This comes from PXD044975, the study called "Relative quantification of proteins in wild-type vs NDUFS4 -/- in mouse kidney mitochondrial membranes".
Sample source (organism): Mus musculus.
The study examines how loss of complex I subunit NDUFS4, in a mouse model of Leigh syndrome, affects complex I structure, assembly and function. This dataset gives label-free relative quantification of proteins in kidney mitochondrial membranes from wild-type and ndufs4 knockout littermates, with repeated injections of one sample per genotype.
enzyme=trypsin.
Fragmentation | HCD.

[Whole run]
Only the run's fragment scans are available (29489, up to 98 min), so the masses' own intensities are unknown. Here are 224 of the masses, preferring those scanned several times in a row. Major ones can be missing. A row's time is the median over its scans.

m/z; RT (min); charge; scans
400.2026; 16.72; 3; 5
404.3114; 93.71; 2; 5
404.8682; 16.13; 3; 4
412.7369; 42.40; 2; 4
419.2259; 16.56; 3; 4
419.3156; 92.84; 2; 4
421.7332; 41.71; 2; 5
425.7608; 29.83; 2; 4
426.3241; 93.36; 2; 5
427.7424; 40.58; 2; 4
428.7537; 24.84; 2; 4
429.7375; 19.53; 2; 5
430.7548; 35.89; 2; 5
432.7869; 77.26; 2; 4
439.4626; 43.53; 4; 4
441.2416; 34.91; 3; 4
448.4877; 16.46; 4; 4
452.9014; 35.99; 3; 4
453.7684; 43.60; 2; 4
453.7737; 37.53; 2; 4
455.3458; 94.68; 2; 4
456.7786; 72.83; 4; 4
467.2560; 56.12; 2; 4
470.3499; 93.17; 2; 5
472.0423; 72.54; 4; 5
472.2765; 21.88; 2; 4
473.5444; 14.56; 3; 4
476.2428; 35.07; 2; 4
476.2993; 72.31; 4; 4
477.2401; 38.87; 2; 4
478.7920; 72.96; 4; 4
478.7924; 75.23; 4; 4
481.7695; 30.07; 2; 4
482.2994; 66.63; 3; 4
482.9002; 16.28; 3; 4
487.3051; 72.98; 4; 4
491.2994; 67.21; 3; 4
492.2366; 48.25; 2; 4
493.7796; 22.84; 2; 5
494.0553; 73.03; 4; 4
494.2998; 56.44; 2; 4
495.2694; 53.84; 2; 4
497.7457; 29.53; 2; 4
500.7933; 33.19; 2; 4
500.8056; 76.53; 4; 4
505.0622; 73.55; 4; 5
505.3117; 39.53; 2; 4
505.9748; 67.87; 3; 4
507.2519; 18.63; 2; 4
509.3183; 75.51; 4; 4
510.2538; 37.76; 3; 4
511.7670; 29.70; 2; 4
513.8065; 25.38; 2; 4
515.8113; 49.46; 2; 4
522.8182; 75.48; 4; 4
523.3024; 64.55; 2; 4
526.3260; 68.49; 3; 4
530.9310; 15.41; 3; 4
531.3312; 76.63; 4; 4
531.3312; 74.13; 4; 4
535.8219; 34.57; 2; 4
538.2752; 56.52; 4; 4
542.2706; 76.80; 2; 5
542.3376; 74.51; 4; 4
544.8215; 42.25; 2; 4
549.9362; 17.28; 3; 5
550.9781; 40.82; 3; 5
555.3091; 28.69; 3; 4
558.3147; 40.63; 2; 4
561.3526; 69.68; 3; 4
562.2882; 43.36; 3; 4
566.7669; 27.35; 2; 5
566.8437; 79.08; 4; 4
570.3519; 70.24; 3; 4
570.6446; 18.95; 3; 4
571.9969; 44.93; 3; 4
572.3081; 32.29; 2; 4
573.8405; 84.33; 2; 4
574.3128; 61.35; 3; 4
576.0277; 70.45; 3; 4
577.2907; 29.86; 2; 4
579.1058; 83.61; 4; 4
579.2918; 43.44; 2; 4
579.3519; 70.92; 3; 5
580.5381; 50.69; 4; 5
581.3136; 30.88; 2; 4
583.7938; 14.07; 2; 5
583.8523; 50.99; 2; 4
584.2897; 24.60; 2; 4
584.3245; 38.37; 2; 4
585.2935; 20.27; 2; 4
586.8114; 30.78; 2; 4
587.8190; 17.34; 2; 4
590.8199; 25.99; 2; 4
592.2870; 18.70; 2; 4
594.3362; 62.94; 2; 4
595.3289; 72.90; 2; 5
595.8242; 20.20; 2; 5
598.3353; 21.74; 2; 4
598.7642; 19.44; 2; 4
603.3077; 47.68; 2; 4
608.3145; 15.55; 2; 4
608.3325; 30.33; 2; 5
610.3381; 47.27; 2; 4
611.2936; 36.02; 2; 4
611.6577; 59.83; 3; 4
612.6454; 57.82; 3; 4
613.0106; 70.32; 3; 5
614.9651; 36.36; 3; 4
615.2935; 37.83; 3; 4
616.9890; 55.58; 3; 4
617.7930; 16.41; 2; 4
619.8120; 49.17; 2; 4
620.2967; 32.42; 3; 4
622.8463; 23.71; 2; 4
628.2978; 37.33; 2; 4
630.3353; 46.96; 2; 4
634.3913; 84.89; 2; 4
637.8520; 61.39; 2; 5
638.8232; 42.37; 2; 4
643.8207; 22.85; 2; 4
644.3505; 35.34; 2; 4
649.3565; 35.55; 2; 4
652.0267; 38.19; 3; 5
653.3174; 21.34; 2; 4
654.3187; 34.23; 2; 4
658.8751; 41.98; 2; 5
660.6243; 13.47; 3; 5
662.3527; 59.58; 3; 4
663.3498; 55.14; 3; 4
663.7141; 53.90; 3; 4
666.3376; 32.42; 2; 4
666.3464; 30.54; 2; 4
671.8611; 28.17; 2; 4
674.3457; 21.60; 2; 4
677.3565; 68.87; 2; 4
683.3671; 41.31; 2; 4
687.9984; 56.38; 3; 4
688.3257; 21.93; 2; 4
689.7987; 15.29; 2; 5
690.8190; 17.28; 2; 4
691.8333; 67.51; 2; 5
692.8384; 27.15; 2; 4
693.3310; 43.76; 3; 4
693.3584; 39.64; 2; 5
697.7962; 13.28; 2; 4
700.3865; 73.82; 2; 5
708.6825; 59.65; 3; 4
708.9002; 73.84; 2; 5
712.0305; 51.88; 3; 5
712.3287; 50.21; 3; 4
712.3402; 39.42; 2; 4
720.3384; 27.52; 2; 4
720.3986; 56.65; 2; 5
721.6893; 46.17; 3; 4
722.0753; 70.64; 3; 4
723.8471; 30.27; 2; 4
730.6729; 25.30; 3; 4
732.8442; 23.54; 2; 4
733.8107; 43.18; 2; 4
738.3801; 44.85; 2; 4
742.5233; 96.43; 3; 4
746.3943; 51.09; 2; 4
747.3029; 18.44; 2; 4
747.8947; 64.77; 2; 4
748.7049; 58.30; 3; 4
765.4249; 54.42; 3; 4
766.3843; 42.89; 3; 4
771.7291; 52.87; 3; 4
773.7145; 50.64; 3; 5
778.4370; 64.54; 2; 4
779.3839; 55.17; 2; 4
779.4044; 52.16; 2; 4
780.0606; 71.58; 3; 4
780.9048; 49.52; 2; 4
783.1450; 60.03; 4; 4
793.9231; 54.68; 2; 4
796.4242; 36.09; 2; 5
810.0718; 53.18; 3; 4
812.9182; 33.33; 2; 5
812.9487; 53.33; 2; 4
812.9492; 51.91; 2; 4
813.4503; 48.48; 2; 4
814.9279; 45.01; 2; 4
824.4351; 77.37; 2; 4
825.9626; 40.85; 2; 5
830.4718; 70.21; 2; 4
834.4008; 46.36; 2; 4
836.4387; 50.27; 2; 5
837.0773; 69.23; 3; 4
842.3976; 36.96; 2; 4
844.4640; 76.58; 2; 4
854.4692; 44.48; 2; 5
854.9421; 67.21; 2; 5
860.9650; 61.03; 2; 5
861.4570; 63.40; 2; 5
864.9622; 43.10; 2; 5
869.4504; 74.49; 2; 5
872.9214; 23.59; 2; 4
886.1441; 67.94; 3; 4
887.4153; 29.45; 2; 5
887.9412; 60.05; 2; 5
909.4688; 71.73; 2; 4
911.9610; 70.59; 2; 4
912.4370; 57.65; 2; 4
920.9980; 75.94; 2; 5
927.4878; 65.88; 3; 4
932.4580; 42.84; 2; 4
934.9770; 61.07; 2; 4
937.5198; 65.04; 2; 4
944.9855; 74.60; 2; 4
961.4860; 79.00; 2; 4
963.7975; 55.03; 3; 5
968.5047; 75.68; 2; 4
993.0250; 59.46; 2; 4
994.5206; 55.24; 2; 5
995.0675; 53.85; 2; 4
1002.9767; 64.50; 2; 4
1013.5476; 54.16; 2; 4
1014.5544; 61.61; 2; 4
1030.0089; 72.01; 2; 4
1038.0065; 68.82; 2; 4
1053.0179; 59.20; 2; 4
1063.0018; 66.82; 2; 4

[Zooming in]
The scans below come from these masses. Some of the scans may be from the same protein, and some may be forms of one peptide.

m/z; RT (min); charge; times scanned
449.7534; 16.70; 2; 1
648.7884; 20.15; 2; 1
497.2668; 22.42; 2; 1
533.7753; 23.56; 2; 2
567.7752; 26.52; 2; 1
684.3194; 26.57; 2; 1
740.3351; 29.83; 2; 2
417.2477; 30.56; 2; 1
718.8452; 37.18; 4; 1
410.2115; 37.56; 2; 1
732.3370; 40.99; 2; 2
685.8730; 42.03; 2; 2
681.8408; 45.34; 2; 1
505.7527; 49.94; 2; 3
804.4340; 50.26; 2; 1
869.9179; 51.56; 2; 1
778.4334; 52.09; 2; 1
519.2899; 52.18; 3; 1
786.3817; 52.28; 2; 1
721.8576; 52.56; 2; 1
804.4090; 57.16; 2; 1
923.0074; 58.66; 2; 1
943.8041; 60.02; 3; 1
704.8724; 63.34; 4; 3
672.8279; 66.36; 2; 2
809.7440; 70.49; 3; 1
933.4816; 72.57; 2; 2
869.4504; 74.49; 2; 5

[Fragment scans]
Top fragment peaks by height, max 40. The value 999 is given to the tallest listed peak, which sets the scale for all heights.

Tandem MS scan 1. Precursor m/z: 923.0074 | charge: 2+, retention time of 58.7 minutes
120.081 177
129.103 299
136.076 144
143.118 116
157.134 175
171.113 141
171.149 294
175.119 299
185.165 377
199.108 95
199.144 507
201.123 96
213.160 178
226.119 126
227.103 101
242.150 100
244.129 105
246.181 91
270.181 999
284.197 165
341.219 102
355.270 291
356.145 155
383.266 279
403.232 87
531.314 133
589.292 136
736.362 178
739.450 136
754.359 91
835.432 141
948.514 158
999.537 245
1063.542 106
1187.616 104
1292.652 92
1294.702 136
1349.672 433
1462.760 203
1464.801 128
Assignments:
ion	m/z
b3+	270.181
b2+	199.144
y12+	1349.672
int. IV-CO	185.165
y1+	175.119
a2+	171.149
a4+	355.270
b4+	383.266
y13+	1462.760
int. IV	213.160
y6+	736.362
immonium F	120.081
int. VAI	284.197
y8+	948.514
y7+	835.432
int. VA	171.113
y5+	589.292
int. VA-CO	143.118
y9+	1063.542
y11+	1292.652
y3+	403.232
Likeliest peptide: VVAIIGTQDIVFGEIDR [99%]
From: NADH dehydrogenase [ubiquinone] iron-sulfur protein 2, mitochondrial (Ndufs2, Q91WD5)

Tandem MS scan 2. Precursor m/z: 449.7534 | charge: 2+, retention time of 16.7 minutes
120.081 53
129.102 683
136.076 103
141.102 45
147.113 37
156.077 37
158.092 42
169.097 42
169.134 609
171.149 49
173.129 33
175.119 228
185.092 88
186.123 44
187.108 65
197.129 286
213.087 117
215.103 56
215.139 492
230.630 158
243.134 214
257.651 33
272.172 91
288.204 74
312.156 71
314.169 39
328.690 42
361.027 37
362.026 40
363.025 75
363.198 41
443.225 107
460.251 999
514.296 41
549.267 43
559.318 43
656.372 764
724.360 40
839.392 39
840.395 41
Assignments:
ion	m/z
y4+	460.251
y6+	656.372
int. PV-CO	169.134
a2+	215.139
int. PV	197.129
y1+	175.119
b2+	243.134
y4++	230.630
y4-NH3+	443.225
int. PS	185.092
y5+	559.318
y1-NH3+	158.092
y6++	328.690
y3+	363.198
Likeliest peptide: LEPVPSTR [99%]
From: Villin-1 (Vil1, Q62468)

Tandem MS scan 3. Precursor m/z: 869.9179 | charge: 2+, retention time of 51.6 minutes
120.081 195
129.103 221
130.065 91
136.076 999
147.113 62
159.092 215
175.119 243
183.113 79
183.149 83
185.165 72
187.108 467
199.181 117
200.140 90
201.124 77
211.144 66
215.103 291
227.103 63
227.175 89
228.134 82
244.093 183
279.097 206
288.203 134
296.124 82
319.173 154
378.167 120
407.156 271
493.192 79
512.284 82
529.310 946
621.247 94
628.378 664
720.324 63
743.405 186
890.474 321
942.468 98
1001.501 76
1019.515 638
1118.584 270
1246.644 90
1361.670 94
Assignments:
ion	m/z
immonium Y	136.076
y5+	529.310
y6+	628.378
y9+	1019.515
a2+	187.108
y8+	890.474
b2+	215.103
int. YDQ	407.156
y10+	1118.584
y1+	175.119
int. YD	279.097
immonium F	120.081
y7+	743.405
int. DQ	244.093
y3+	319.173
b3+	378.167
b5+	621.247
y12+	1361.670
y11+	1246.644
int. QV-CO	200.140
int. PI-CO	183.149
y5-NH3+	512.284
int. QV	228.134
b4+	493.192
y9-H2O+	1001.501
int. PI	211.144
b6+	720.324
Likeliest peptide: DVYDQVEFDVPIGSR [99%]
From: NADH dehydrogenase [ubiquinone] iron-sulfur protein 2, mitochondrial (Ndufs2, Q91WD5)

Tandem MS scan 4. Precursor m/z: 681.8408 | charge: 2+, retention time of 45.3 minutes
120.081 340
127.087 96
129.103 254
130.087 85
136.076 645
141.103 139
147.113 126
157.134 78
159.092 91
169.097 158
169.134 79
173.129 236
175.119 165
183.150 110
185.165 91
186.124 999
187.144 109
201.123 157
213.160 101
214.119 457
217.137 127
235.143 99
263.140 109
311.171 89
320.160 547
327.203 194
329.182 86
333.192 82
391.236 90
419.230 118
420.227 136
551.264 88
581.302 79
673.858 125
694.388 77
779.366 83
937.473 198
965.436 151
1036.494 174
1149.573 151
Assignments:
ion	m/z
a2+	186.124
b2+	214.119
y1-H2O+	129.103
b3+	327.203
y9+	1036.494
y8+	965.436
y10+	1149.573
y3+	420.227
y1+	147.113
immonium W	159.092
y4+	551.264
y1-NH3+	130.087
y6+	779.366
y2+	333.192
Likeliest peptide: NVLAGEVEMSWK [99%]
From: Villin-1 (Vil1, Q62468)

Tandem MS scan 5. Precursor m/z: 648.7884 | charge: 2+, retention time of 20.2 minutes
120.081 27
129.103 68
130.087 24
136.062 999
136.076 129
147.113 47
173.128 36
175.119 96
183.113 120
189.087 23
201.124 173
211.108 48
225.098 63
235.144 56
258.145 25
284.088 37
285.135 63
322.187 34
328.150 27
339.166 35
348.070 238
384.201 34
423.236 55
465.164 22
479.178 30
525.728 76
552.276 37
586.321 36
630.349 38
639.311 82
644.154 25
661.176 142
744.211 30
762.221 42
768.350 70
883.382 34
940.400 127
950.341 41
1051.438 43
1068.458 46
Assignments:
ion	m/z
a2+	201.124
y8+	940.400
y1+	175.119
y5+	639.311
y9-H2O++	525.728
y6+	768.350
y3+	423.236
b2-H2O+	211.108
y9+	1068.458
y9-NH3+	1051.438
y4+	552.276
b3-H2O+	339.166
y2+	322.187
y7+	883.382
immonium F	120.081
Likeliest peptide: EVQGN(deam)ESETFR [99%]
From: Villin-1 (Vil1, Q62468)

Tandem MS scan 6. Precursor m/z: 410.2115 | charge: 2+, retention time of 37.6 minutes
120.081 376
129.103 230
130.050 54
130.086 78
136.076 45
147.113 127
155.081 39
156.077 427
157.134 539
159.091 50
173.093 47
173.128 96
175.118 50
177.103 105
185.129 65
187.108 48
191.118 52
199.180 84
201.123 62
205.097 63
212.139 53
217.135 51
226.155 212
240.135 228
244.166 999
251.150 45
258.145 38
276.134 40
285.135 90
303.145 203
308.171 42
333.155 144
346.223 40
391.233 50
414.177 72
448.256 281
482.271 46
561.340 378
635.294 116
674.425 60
Assignments:
ion	m/z
a2+	157.134
y1+	156.077
immonium F	120.081
y2+	303.145
int. GFQ	333.155
y5+	635.294
y2-H2O+	285.135
y3-NH3+	414.177
b2+	185.129
Likeliest peptide: ALGFQFH [85%]
From: Mitochondrial import inner membrane translocase subunit TIM44 (Timm44, O35857)

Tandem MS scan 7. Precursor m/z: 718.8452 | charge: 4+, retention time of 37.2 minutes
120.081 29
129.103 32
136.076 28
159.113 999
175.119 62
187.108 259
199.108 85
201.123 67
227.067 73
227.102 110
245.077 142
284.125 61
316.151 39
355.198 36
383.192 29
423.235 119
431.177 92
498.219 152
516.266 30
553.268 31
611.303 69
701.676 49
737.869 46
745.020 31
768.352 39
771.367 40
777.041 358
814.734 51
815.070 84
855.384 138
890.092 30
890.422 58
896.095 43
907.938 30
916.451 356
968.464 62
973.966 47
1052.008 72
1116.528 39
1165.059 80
Assignments:
ion	m/z
a2+	159.113
y20+++	777.041
y15++	916.451
b2+	187.108
int. PEGVD	498.219
int. ED	245.077
y7+	855.384
y3+	423.235
int. PE	227.102
b4+	431.177
int. PE-CO	199.108
y21+++ iso1	815.070
y20++	1165.059
int. ED-H2O	227.067
y18++	1052.008
y15+++	611.303
int. LS	201.123
y1+	175.119
y8+	968.464
int. PEG	284.125
y21+++	814.734
y18+++	701.676
y16++	973.966
y23+++	896.095
y6+	768.352
y19++	1116.528
b3+	316.151
y9++	553.268
y15-NH3++	907.938
immonium F	120.081
int. PEGV	383.192
Likeliest peptide: SVEDLPEGVDPSRKEEHLSTEDFTR [99%]
From: Villin-1 (Vil1, Q62468)

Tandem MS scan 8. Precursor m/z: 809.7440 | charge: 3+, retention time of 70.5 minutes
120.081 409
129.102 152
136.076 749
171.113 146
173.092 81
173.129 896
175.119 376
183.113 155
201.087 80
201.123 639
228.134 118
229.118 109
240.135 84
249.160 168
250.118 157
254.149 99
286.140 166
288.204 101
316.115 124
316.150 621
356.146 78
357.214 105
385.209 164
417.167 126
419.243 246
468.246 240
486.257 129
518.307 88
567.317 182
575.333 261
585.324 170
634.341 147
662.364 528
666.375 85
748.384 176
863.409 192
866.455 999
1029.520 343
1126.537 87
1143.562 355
Assignments:
ion	m/z
y8+	866.455
a2+	173.129
immonium Y	136.076
b2+	201.123
b3+	316.150
y6+	662.364
immonium F	120.081
y1+	175.119
y10+	1143.562
y9+	1029.520
y5+	575.333
y3+	419.243
b5-H2O+	468.246
y16-H2O++	863.409
b6-H2O+	567.317
b6+	585.324
int. DIG	286.140
int. VDIG	385.209
b2-H2O+	183.113
int. IG	171.113
b5+	486.257
int. AED	316.115
int. LN	228.134
int. DI	229.118
int. GVVT	357.214
y2+	288.204
y4+	518.307
y10-NH3+	1126.537
b7-H2O+	666.375
int. TA	173.092
int. AE	201.087
Likeliest peptide: TVDIGVVTAEDALNYGFSGVMLR [99%]
From: NADH dehydrogenase [ubiquinone] iron-sulfur protein 2, mitochondrial (Ndufs2, Q91WD5)

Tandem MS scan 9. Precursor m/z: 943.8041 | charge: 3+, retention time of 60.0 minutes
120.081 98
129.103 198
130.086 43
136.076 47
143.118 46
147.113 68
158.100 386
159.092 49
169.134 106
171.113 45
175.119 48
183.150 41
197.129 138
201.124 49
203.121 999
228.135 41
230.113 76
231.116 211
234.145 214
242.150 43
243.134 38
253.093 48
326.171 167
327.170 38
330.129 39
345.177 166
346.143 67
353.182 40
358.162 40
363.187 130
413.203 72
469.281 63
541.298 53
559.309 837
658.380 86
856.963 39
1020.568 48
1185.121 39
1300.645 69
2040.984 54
Assignments:
ion	m/z
a2+	203.121
y5+	559.309
y2+	234.145
b2+	231.116
y1-H2O+	129.103
int. PVE	326.171
y3-H2O+	345.177
int. VP	197.129
y3+	363.187
int. VP-CO	169.134
y6+	658.380
int. PVES	413.203
y1+	147.113
b3+	346.143
y5-H2O+	541.298
immonium W	159.092
y1-NH3+	130.086
int. VQ	228.135
int. IED	358.162
int. VDD	330.129
y14++	856.963
y21++	1185.121
int. IE	243.134
Likeliest peptide: MVDDGSGEVQVWRIEDLELVPVESK [90%]
From: Villin-1 (Vil1, Q62468)

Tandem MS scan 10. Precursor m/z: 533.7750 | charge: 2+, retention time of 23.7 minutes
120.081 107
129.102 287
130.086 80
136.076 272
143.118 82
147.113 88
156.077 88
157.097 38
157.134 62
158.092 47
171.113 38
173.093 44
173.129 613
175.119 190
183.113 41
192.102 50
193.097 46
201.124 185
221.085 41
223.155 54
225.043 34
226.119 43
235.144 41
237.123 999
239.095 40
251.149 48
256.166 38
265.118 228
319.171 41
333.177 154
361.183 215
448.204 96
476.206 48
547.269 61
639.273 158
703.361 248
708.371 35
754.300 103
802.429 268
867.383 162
Assignments:
ion	m/z
a2+	237.123
y1-H2O+	129.102
immonium Y	136.076
y8+	802.429
y7+	703.361
b2+	265.118
y3+	333.177
y4+	448.204
y1+	147.113
y1-NH3+	130.086
y5+	547.269
int. VGV	256.166
int. VG	157.097
Likeliest peptide: TYVGVVDGEK [99%]
From: Villin-1 (Vil1, Q62468)

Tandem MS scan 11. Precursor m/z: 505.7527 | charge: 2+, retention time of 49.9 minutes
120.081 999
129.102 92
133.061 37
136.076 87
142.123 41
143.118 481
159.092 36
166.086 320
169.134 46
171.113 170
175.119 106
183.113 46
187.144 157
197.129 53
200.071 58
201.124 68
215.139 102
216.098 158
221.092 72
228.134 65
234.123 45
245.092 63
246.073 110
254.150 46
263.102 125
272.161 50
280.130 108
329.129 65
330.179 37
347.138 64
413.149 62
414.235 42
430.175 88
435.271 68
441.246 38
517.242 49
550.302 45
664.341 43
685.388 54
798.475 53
Assignments:
ion	m/z
immonium F	120.081
a2+	143.118
y1+	166.086
b2+	171.113
int. TN	216.098
int. TL-CO	187.144
y2-NH3+	263.102
y2+	280.130
int. TL	215.139
int. VT	201.124
int. TNM-H2O	329.129
int. LN	228.134
int. TNM	347.138
int. TL-H2O	197.129
b3+	272.161
b5+	517.242
b3-H2O+	254.150
int. VT-H2O	183.113
Likeliest peptide: AVTNMTLNF [99%]
From: NADH dehydrogenase [ubiquinone] iron-sulfur protein 2, mitochondrial (Ndufs2, Q91WD5)

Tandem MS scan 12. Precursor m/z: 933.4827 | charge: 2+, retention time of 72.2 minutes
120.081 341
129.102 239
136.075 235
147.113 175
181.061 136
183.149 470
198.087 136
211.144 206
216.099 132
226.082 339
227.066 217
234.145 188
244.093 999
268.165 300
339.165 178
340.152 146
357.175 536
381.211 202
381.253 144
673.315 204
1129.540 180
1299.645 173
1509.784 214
Assignments:
ion	m/z
b2+	244.093
b3+	357.175
int. LP-CO	183.149
immonium F	120.081
b2-H2O+	226.082
int. PLG	268.165
y1-H2O+	129.102
immonium Y	136.075
b2-NH3+	227.066
y13+	1509.784
int. LP	211.144
y5+	673.315
y3+	381.211
y2+	234.145
y9+	1129.540
b3-H2O+	339.165
y1+	147.113
y11+	1299.645
b3-NH3+	340.152
a2+	216.099
Likeliest peptide: QDLPLGLLDDIYEFSK [99%]
From: NADH dehydrogenase [ubiquinone] iron-sulfur protein 2, mitochondrial (Ndufs2, Q91WD5)

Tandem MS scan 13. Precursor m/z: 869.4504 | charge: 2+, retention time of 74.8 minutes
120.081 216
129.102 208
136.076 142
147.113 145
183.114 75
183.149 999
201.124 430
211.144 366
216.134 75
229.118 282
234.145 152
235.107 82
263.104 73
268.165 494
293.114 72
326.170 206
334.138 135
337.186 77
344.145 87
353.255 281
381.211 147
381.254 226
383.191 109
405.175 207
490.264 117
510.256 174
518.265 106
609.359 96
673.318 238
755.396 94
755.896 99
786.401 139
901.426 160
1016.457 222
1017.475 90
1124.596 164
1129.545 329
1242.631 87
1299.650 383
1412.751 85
Against scan 12, this peptide measures about 128.06 Da lighter. Shared peaks include that scan's y1+, y2+, y3+, y5+, y9+ and y11+. Shifted by that mass: scan 12's b3+ to 229.118 (b2+ here).
Assignments:
ion	m/z
int. LP-CO	183.149
int. PLG	268.165
a2+	201.124
y11+	1299.650
int. LP	211.144
y9+	1129.545
b2+	229.118
y5+	673.318
y8+	1016.457
immonium F	120.081
y1-H2O+	129.102
b3+	326.170
y4+	510.256
y7+	901.426
y2+	234.145
y3+	381.211
y1+	147.113
immonium Y	136.076
y6+	786.401
y13++ iso1	755.896
b6+	609.359
y13++	755.396
y10+	1242.631
int. LDD	344.145
int. FS	235.107
y2-H2O+	216.134
int. YE	293.114
Likeliest peptide: DLPLGLLDDIYEFSK [99%]
From: NADH dehydrogenase [ubiquinone] iron-sulfur protein 2, mitochondrial (Ndufs2, Q91WD5)

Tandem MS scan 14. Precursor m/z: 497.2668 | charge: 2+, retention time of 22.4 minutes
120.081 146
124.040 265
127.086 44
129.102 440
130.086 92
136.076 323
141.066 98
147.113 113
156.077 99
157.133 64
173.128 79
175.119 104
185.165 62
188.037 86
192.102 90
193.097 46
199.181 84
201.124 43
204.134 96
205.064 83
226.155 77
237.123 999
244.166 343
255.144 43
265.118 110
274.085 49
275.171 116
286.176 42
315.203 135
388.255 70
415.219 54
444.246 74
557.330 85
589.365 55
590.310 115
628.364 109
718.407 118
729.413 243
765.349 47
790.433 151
Assignments:
ion	m/z
a2+	237.123
y1-H2O+	129.102
y2+	244.166
immonium Y	136.076
y7+	729.413
y3+	315.203
y1+	147.113
b2+	265.118
y6+	628.364
y1-NH3+	130.086
y5+	557.330
y2-H2O+	226.155
y4+	444.246
int. TAIE	415.219
int. TAI	286.176
Likeliest peptide: TYTAIEAPK [99%]
From: NADH dehydrogenase [ubiquinone] iron-sulfur protein 2, mitochondrial (Ndufs2, Q91WD5)

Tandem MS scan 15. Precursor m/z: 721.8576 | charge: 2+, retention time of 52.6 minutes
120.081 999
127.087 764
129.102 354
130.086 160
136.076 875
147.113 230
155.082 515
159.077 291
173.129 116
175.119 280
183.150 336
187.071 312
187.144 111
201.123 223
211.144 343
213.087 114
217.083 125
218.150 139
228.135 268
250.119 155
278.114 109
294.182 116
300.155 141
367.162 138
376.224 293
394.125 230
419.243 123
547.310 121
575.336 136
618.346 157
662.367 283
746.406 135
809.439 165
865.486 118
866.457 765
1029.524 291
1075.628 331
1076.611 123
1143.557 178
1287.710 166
Compared with scan 8, the neutral mass is about 984.51 Da lighter. Recurring here: scan 8's y1+, y3+, y5+, y6+, y8+, y9+ and y10+.
Assignments:
ion	m/z
immonium F	120.081
immonium Y	136.076
y8+	866.457
b2+	187.071
a2+	159.077
y9+	1029.524
y6+	662.367
y1+	175.119
int. LN	228.135
y10+	1143.557
y7+	809.439
int. NY-CO	250.119
b3+	300.155
y5+	575.336
y3+	419.243
int. NY	278.114
Likeliest peptide: DALNYGFSGVMLR [99%]
From: NADH dehydrogenase [ubiquinone] iron-sulfur protein 2, mitochondrial (Ndufs2, Q91WD5)

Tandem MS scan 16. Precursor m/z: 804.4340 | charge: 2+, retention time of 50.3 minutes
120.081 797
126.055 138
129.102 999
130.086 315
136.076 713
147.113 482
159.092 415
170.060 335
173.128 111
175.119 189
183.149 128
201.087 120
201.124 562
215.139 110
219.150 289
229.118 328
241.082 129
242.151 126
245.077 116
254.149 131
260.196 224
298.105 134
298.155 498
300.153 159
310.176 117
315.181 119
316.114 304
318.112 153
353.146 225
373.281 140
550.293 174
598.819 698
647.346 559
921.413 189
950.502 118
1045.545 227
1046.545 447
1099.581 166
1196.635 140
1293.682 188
Assignments:
ion	m/z
y1-H2O+	129.102
y10++	598.819
y11++	647.346
b2-NH3+	298.155
y1+	147.113
immonium W	159.092
y1-NH3+	130.086
y2+	260.196
y11+	1293.682
y9++	550.293
y9+	1099.581
y3+	373.281
y10+	1196.635
b2+	315.181
Likeliest peptide: WKPPPWNDVDILK [99%]
From: NADH dehydrogenase [ubiquinone] iron-sulfur protein 2, mitochondrial (Ndufs2, Q91WD5)

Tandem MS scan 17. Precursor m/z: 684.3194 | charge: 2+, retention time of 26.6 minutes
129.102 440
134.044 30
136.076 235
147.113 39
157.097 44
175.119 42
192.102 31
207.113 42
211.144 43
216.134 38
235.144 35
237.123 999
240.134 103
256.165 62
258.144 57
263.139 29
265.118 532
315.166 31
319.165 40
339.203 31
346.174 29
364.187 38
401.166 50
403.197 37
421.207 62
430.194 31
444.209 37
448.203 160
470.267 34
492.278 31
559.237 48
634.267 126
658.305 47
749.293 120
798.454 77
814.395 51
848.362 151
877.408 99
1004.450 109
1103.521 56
Against scan 10, the neutral mass is about 301.09 Da heavier. Shared peaks include that scan's b2+. Moved by the same mass: scan 10's y1+ to 448.203 (y4+ here), y3+ to 634.267 (y6+ here), y4+ to 749.293 (y7+ here), y5+ to 848.362 (y8+ here), y7+ to 1004.450 (y10+ here).
Assignments:
ion	m/z
a2+	237.123
b2+	265.118
int. VG-CO	129.102
immonium Y	136.076
y4+	448.203
y8+	848.362
y6+	634.267
y7+	749.293
y10+	1004.450
int. EK-H2O	240.134
int. VGV	256.165
b4+	421.207
int. EK	258.144
y11+	1103.521
int. VDGE	401.166
y5-H2O+	559.237
int. VG	157.097
b3+	364.187
b4-H2O+	403.197
int. GEKE	444.209
int. YV-CO	235.144
int. GEK	315.166
y4-H2O+	430.194
y1+	134.044
int. YV	263.139
b3-H2O+	346.174
Likeliest peptide: TYVGVVDGEKEGD [99%]
From: Villin-1 (Vil1, Q62468)

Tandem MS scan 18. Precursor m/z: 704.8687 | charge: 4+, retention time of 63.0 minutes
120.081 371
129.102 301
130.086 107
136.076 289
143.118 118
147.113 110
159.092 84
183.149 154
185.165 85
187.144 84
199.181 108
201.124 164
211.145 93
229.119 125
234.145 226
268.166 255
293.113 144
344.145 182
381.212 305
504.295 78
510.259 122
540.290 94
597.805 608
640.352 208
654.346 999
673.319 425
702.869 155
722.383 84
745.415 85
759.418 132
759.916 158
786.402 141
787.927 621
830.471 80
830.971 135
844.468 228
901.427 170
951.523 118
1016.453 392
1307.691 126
Against scan 12, this peptide measures about 950.49 Da heavier. The peaks in common include that scan's y1+, y2+, y3+ and y5+. Shifted by that mass: that scan's b3+ to 1307.691 (b12+ here).
Assignments:
ion	m/z
b12++	654.346
b15++	787.927
b11++	597.805
y5+	673.319
y8+	1016.453
immonium F	120.081
y3+	381.212
y1-H2O+	129.102
immonium Y	136.076
int. PLG	268.166
b16++	844.468
y2+	234.145
b6-H2O+	640.352
int. LDD	344.145
y7+	901.427
int. DL-CO	201.124
b14++ iso1	759.916
b13++	702.869
int. LP-CO	183.149
int. YE	293.113
y6+	786.402
b14++	759.418
b12+	1307.691
int. DL	229.119
y4+	510.259
b9+	951.523
y1+	147.113
y1-NH3+	130.086
b10++	540.290
int. LP	211.145
b4+	504.295
Likeliest peptide: AYIRPGGVHQDLPLGLLDDIYEFSK [99%]
From: NADH dehydrogenase [ubiquinone] iron-sulfur protein 2, mitochondrial (Ndufs2, Q91WD5)

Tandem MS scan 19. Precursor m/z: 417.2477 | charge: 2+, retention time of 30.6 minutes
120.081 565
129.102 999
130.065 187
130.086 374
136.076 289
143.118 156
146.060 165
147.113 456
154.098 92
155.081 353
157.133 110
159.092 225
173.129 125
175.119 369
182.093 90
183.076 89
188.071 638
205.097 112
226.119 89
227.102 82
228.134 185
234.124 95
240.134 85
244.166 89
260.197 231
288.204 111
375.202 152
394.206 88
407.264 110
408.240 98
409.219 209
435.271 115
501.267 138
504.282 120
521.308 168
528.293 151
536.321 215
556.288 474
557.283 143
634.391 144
Assignments:
ion	m/z
y1-H2O+	129.102
immonium F	120.081
b5-H2O+	556.288
y1+	147.113
y1-NH3+	130.086
y2+	260.197
b4-H2O+	409.219
y4+	521.308
int. LNF	375.202
y5+	634.391
y4-NH3+	504.282
y3+	407.264
precursor-H2O++	408.240
b2-H2O+	182.093
b2-NH3+	183.076
Likeliest peptide: QALNFIK [99%]
From: Villin-1 (Vil1, Q62468)

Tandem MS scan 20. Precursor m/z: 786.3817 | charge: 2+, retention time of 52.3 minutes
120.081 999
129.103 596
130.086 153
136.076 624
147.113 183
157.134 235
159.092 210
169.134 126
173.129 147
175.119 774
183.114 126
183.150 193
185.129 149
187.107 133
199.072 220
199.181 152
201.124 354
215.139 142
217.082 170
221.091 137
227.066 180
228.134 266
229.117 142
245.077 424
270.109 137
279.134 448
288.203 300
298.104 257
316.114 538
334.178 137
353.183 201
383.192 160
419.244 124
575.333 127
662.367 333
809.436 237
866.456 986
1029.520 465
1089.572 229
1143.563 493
Relative to scan 15, this peptide measures about 129.05 Da heavier. The peaks in common include scan 15's y1+, y3+, y5+, y6+, y7+, y8+, y9+ and y10+. Shifted by that mass: scan 15's b2+ to 316.114 (b3+ here).
Assignments:
ion	m/z
immonium F	120.081
y8+	866.456
y1+	175.119
immonium Y	136.076
b3+	316.114
y10+	1143.563
y9+	1029.520
b2+	245.077
y6+	662.367
y2+	288.203
int. LN	228.134
b3-H2O+	298.104
y7+	809.436
int. AL-CO	157.134
b2-H2O+	227.066
a2+	217.082
int. AL	185.129
int. YG	221.091
y5+	575.333
y3+	419.244
Likeliest peptide: EDALNYGFSGVMLR [99%]
From: NADH dehydrogenase [ubiquinone] iron-sulfur protein 2, mitochondrial (Ndufs2, Q91WD5)

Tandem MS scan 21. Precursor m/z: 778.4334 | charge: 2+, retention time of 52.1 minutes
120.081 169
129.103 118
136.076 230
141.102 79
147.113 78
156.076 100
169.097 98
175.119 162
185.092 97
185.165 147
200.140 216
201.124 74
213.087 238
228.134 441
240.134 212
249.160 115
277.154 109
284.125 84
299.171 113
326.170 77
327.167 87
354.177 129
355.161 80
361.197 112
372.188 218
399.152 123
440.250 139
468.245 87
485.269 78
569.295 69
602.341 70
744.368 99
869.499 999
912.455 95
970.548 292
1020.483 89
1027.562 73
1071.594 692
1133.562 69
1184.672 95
Assignments:
ion	m/z
y7+	869.499
y9+	1071.594
int. LN	228.134
y8+	970.548
b4+	372.188
int. LN-CO	200.140
b3-H2O+	240.134
y1+	175.119
b4-H2O+	354.177
int. GIQ	299.171
y2+	361.197
y10+	1184.672
b5-NH3+	468.245
b4-NH3+	355.161
b5+	485.269
int. SL	201.124
y4+	602.341
b6-NH3+	569.295
Likeliest peptide: GSLNITTPGIQIWR [99%]
From: Villin-1 (Vil1, Q62468)

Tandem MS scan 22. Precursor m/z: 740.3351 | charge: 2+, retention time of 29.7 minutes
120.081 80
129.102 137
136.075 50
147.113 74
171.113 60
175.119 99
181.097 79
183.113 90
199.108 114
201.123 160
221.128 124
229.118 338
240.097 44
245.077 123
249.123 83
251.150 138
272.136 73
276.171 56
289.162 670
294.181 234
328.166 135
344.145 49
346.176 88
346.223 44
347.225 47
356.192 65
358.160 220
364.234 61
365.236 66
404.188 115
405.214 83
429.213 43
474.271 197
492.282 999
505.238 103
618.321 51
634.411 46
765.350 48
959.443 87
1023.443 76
Assignments:
ion	m/z
y2+	289.162
b2+	229.118
b3+	358.160
a2+	201.123
y3+	404.188
y4+	505.238
y1+	175.119
y8-CH4SO+	959.443
y8+	1023.443
y2-NH3+	272.136
y5+	618.321
int. DEV	344.145
y6+	765.350
Likeliest peptide: IDEVEEM(ox)LTN(deam)NR [99%]
From: NADH dehydrogenase [ubiquinone] iron-sulfur protein 2, mitochondrial (Ndufs2, Q91WD5)

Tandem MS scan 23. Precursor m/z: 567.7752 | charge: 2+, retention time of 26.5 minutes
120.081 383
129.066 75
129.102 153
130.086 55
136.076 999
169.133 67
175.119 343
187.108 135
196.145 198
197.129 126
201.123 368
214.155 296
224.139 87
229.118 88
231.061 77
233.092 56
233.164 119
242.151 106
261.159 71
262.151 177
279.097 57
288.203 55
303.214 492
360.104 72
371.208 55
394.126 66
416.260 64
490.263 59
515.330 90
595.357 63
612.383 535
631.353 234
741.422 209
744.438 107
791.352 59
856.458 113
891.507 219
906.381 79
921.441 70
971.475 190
Assignments:
ion	m/z
immonium Y	136.076
y5+	612.383
y1+	175.119
int. QI-CO	214.155
y6+	741.422
y8+	971.475
int. PV	197.129
y7+	856.458
int. QI	242.151
y4+	515.330
int. N(deam)D	231.061
int. N(deam)DE	360.104
int. PV-CO	169.133
b3+	394.126
y3+	416.260
y5-NH3+	595.357
b2+	279.097
y2+	288.203
Likeliest peptide: YN(deam)DEPVQIR [99%]
From: Villin-1 (Vil1, Q62468)

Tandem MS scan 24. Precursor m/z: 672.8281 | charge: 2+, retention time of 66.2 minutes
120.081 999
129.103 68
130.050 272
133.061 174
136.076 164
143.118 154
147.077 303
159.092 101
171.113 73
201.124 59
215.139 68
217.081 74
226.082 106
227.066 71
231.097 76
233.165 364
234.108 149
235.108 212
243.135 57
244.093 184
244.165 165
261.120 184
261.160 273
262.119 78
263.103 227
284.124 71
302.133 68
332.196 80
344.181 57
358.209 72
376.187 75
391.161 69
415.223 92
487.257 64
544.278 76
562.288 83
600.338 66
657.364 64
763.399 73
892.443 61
Assignments:
ion	m/z
immonium F	120.081
a2+	233.165
y1+	147.077
b2+	261.160
y1-NH3+	130.050
int. FD	263.103
int. FD-CO	235.108
y2-NH3+	244.093
y2+	261.120
b5+	562.288
b3+	332.196
int. FN	262.119
b5-H2O+	544.278
int. TE	231.097
int. IFD	376.187
int. ATE-H2O	284.124
y3-NH3+	391.161
int. EI-CO	215.139
int. ATE	302.133
b6-H2O+	657.364
int. TEI	344.181
int. EI	243.135
Likeliest peptide: FLATEIFDFNQ [99%]
From: Villin-1 (Vil1, Q62468)

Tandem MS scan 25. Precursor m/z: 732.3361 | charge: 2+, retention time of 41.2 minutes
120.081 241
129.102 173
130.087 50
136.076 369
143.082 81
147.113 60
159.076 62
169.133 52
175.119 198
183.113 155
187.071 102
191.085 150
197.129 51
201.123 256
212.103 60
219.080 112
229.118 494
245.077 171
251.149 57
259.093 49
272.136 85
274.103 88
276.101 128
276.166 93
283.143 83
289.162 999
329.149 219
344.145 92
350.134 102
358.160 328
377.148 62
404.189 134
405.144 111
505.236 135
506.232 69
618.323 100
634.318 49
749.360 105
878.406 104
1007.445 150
Relative to scan 22, this peptide measures about 16.00 Da lighter. Shared peaks include that scan's b2+, b3+, y1+, y2+, y3+, y4+ and y5+. Shifted by that mass: scan 22's y6+ to 749.360, y8+ to 1007.445.
Assignments:
ion	m/z
y2+	289.162
b2+	229.118
b3+	358.160
a2+	201.123
y1+	175.119
int. DE	245.077
y8+	1007.445
y4+	505.236
y3+	404.189
y6+	749.360
y7+	878.406
y5+	618.323
int. DEV	344.145
y2-NH3+	272.136
int. EE	259.093
Likeliest peptide: IDEVEEMLTN(deam)NR [98%]
From: NADH dehydrogenase [ubiquinone] iron-sulfur protein 2, mitochondrial (Ndufs2, Q91WD5)

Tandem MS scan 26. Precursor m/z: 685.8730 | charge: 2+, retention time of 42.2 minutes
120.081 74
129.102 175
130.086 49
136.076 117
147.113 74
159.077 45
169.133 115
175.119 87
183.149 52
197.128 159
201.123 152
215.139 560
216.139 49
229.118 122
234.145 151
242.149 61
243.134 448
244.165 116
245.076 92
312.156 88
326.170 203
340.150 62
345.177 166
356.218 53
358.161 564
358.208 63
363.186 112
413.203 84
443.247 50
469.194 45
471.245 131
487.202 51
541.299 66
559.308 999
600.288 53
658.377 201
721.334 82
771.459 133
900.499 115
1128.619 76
Compared with scan 9, this peptide measures about 1458.66 Da lighter. Shared peaks include scan 9's y1+, y2+, y3+, y5+ and y6+.
Assignments:
ion	m/z
y5+	559.308
b3+	358.161
a2+	215.139
b2+	243.134
int. PVE	326.170
y6+	658.377
y1-H2O+	129.102
y3-H2O+	345.177
int. VP	197.128
int. DL-CO	201.123
y2+	234.145
y7+	771.459
b4+	471.245
int. DL	229.118
y8+	900.499
int. VP-CO	169.133
y3+	363.186
int. ED	245.076
int. PVES	413.203
y10+	1128.619
y1+	147.113
y5-H2O+	541.299
b3-H2O+	340.150
b5+	600.288
int. LEL	356.218
int. EDLE	487.202
a4+	443.247
y1-NH3+	130.086
Likeliest peptide: IEDLELVPVESK [99%]
From: Villin-1 (Vil1, Q62468)

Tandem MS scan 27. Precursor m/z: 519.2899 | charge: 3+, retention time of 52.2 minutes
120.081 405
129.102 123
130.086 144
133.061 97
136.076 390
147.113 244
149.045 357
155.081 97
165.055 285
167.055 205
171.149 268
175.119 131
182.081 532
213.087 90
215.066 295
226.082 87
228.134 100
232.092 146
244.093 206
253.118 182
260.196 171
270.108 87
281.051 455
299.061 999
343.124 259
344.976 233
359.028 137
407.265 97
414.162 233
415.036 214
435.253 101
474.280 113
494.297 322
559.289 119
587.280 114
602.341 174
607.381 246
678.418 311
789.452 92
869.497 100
Same neutral mass as scan 21, in a different charge state and at about the same time. Shared peaks include that scan's y1+, y4+ and y7+.
Assignments:
ion	m/z
y4+	602.341
y1+	175.119
y3+	474.280
y7++	435.253
y7+	869.497
Likeliest peptide: GSLNITTPGIQIWR [90%]
From: Villin-1 (Vil1, Q62468)

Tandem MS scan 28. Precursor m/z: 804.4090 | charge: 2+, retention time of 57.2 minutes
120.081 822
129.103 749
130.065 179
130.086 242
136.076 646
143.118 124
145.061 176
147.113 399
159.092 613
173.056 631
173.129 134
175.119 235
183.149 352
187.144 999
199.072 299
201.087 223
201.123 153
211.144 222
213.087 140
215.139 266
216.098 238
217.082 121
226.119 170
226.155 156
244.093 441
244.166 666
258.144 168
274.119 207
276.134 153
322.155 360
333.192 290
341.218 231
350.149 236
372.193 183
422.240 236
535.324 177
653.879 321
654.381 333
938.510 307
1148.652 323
Assignments:
ion	m/z
immonium F	120.081
y1-H2O+	129.103
b2+	173.056
b3+	244.093
y1+	147.113
y9+	1148.652
y7+	938.510
y1-NH3+	130.086
a3+	216.098
y3+	422.240
y4+	535.324
a2+	145.061
y2-NH3+	258.144
Likeliest peptide: DGAESPIFQQLFQK [99%]
From: Villin-1 (Vil1, Q62468)

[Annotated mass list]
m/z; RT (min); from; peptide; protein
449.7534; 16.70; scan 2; LEPVPSTR; Vil1
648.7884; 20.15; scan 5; EVQGN(deam)ESETFR; Vil1
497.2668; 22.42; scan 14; TYTAIEAPK; Ndufs2
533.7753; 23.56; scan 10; TYVGVVDGEK; Vil1
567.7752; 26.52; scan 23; YN(deam)DEPVQIR; Vil1
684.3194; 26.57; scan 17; TYVGVVDGEKEGD; Vil1
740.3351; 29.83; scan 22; IDEVEEM(ox)LTN(deam)NR; Ndufs2
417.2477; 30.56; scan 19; QALNFIK; Vil1
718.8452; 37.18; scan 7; SVEDLPEGVDPSRKEEHLSTEDFTR; Vil1
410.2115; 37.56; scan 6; ALGFQFH; Timm44
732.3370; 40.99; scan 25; IDEVEEMLTN(deam)NR; Ndufs2
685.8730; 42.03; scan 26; IEDLELVPVESK; Vil1
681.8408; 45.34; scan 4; NVLAGEVEMSWK; Vil1
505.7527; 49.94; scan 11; AVTNMTLNF; Ndufs2
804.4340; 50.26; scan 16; WKPPPWNDVDILK; Ndufs2
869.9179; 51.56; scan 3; DVYDQVEFDVPIGSR; Ndufs2
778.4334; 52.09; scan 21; GSLNITTPGIQIWR; Vil1
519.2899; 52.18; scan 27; GSLNITTPGIQIWR; Vil1
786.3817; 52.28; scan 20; EDALNYGFSGVMLR; Ndufs2
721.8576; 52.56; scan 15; DALNYGFSGVMLR; Ndufs2
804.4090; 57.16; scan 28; DGAESPIFQQLFQK; Vil1
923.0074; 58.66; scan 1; VVAIIGTQDIVFGEIDR; Ndufs2
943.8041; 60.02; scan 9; MVDDGSGEVQVWRIEDLELVPVESK; Vil1
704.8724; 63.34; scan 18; AYIRPGGVHQDLPLGLLDDIYEFSK; Ndufs2
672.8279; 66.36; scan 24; FLATEIFDFNQ; Vil1
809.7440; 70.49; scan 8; TVDIGVVTAEDALNYGFSGVMLR; Ndufs2
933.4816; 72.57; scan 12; QDLPLGLLDDIYEFSK; Ndufs2
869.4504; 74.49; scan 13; DLPLGLLDDIYEFSK; Ndufs2

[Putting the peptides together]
- Scans 1, 3, 8, 11, 12, 13, 14, 15, 16, 18, 20, 22 and 25: 12 peptides of NADH dehydrogenase [ubiquinone] iron-sulfur protein 2, mitochondrial (Ndufs2, Q91WD5). These scans cover residues 61-73, 76-84, 225-249, 255-266, 272-294, 309-323, 396-404 and 447-463 of its 463 residues.
- Scans 2, 4, 5, 7, 9, 10, 17, 19, 21, 23, 24, 26, 27 and 28: 13 peptides of Villin-1 (Vil1, Q62468). These scans cover residues 10-23, 98-108, 147-158, 206-218, 314-320, 335-348, 392-416, 470-478, 509-516, 631-641 and 776-800 of its 827 residues.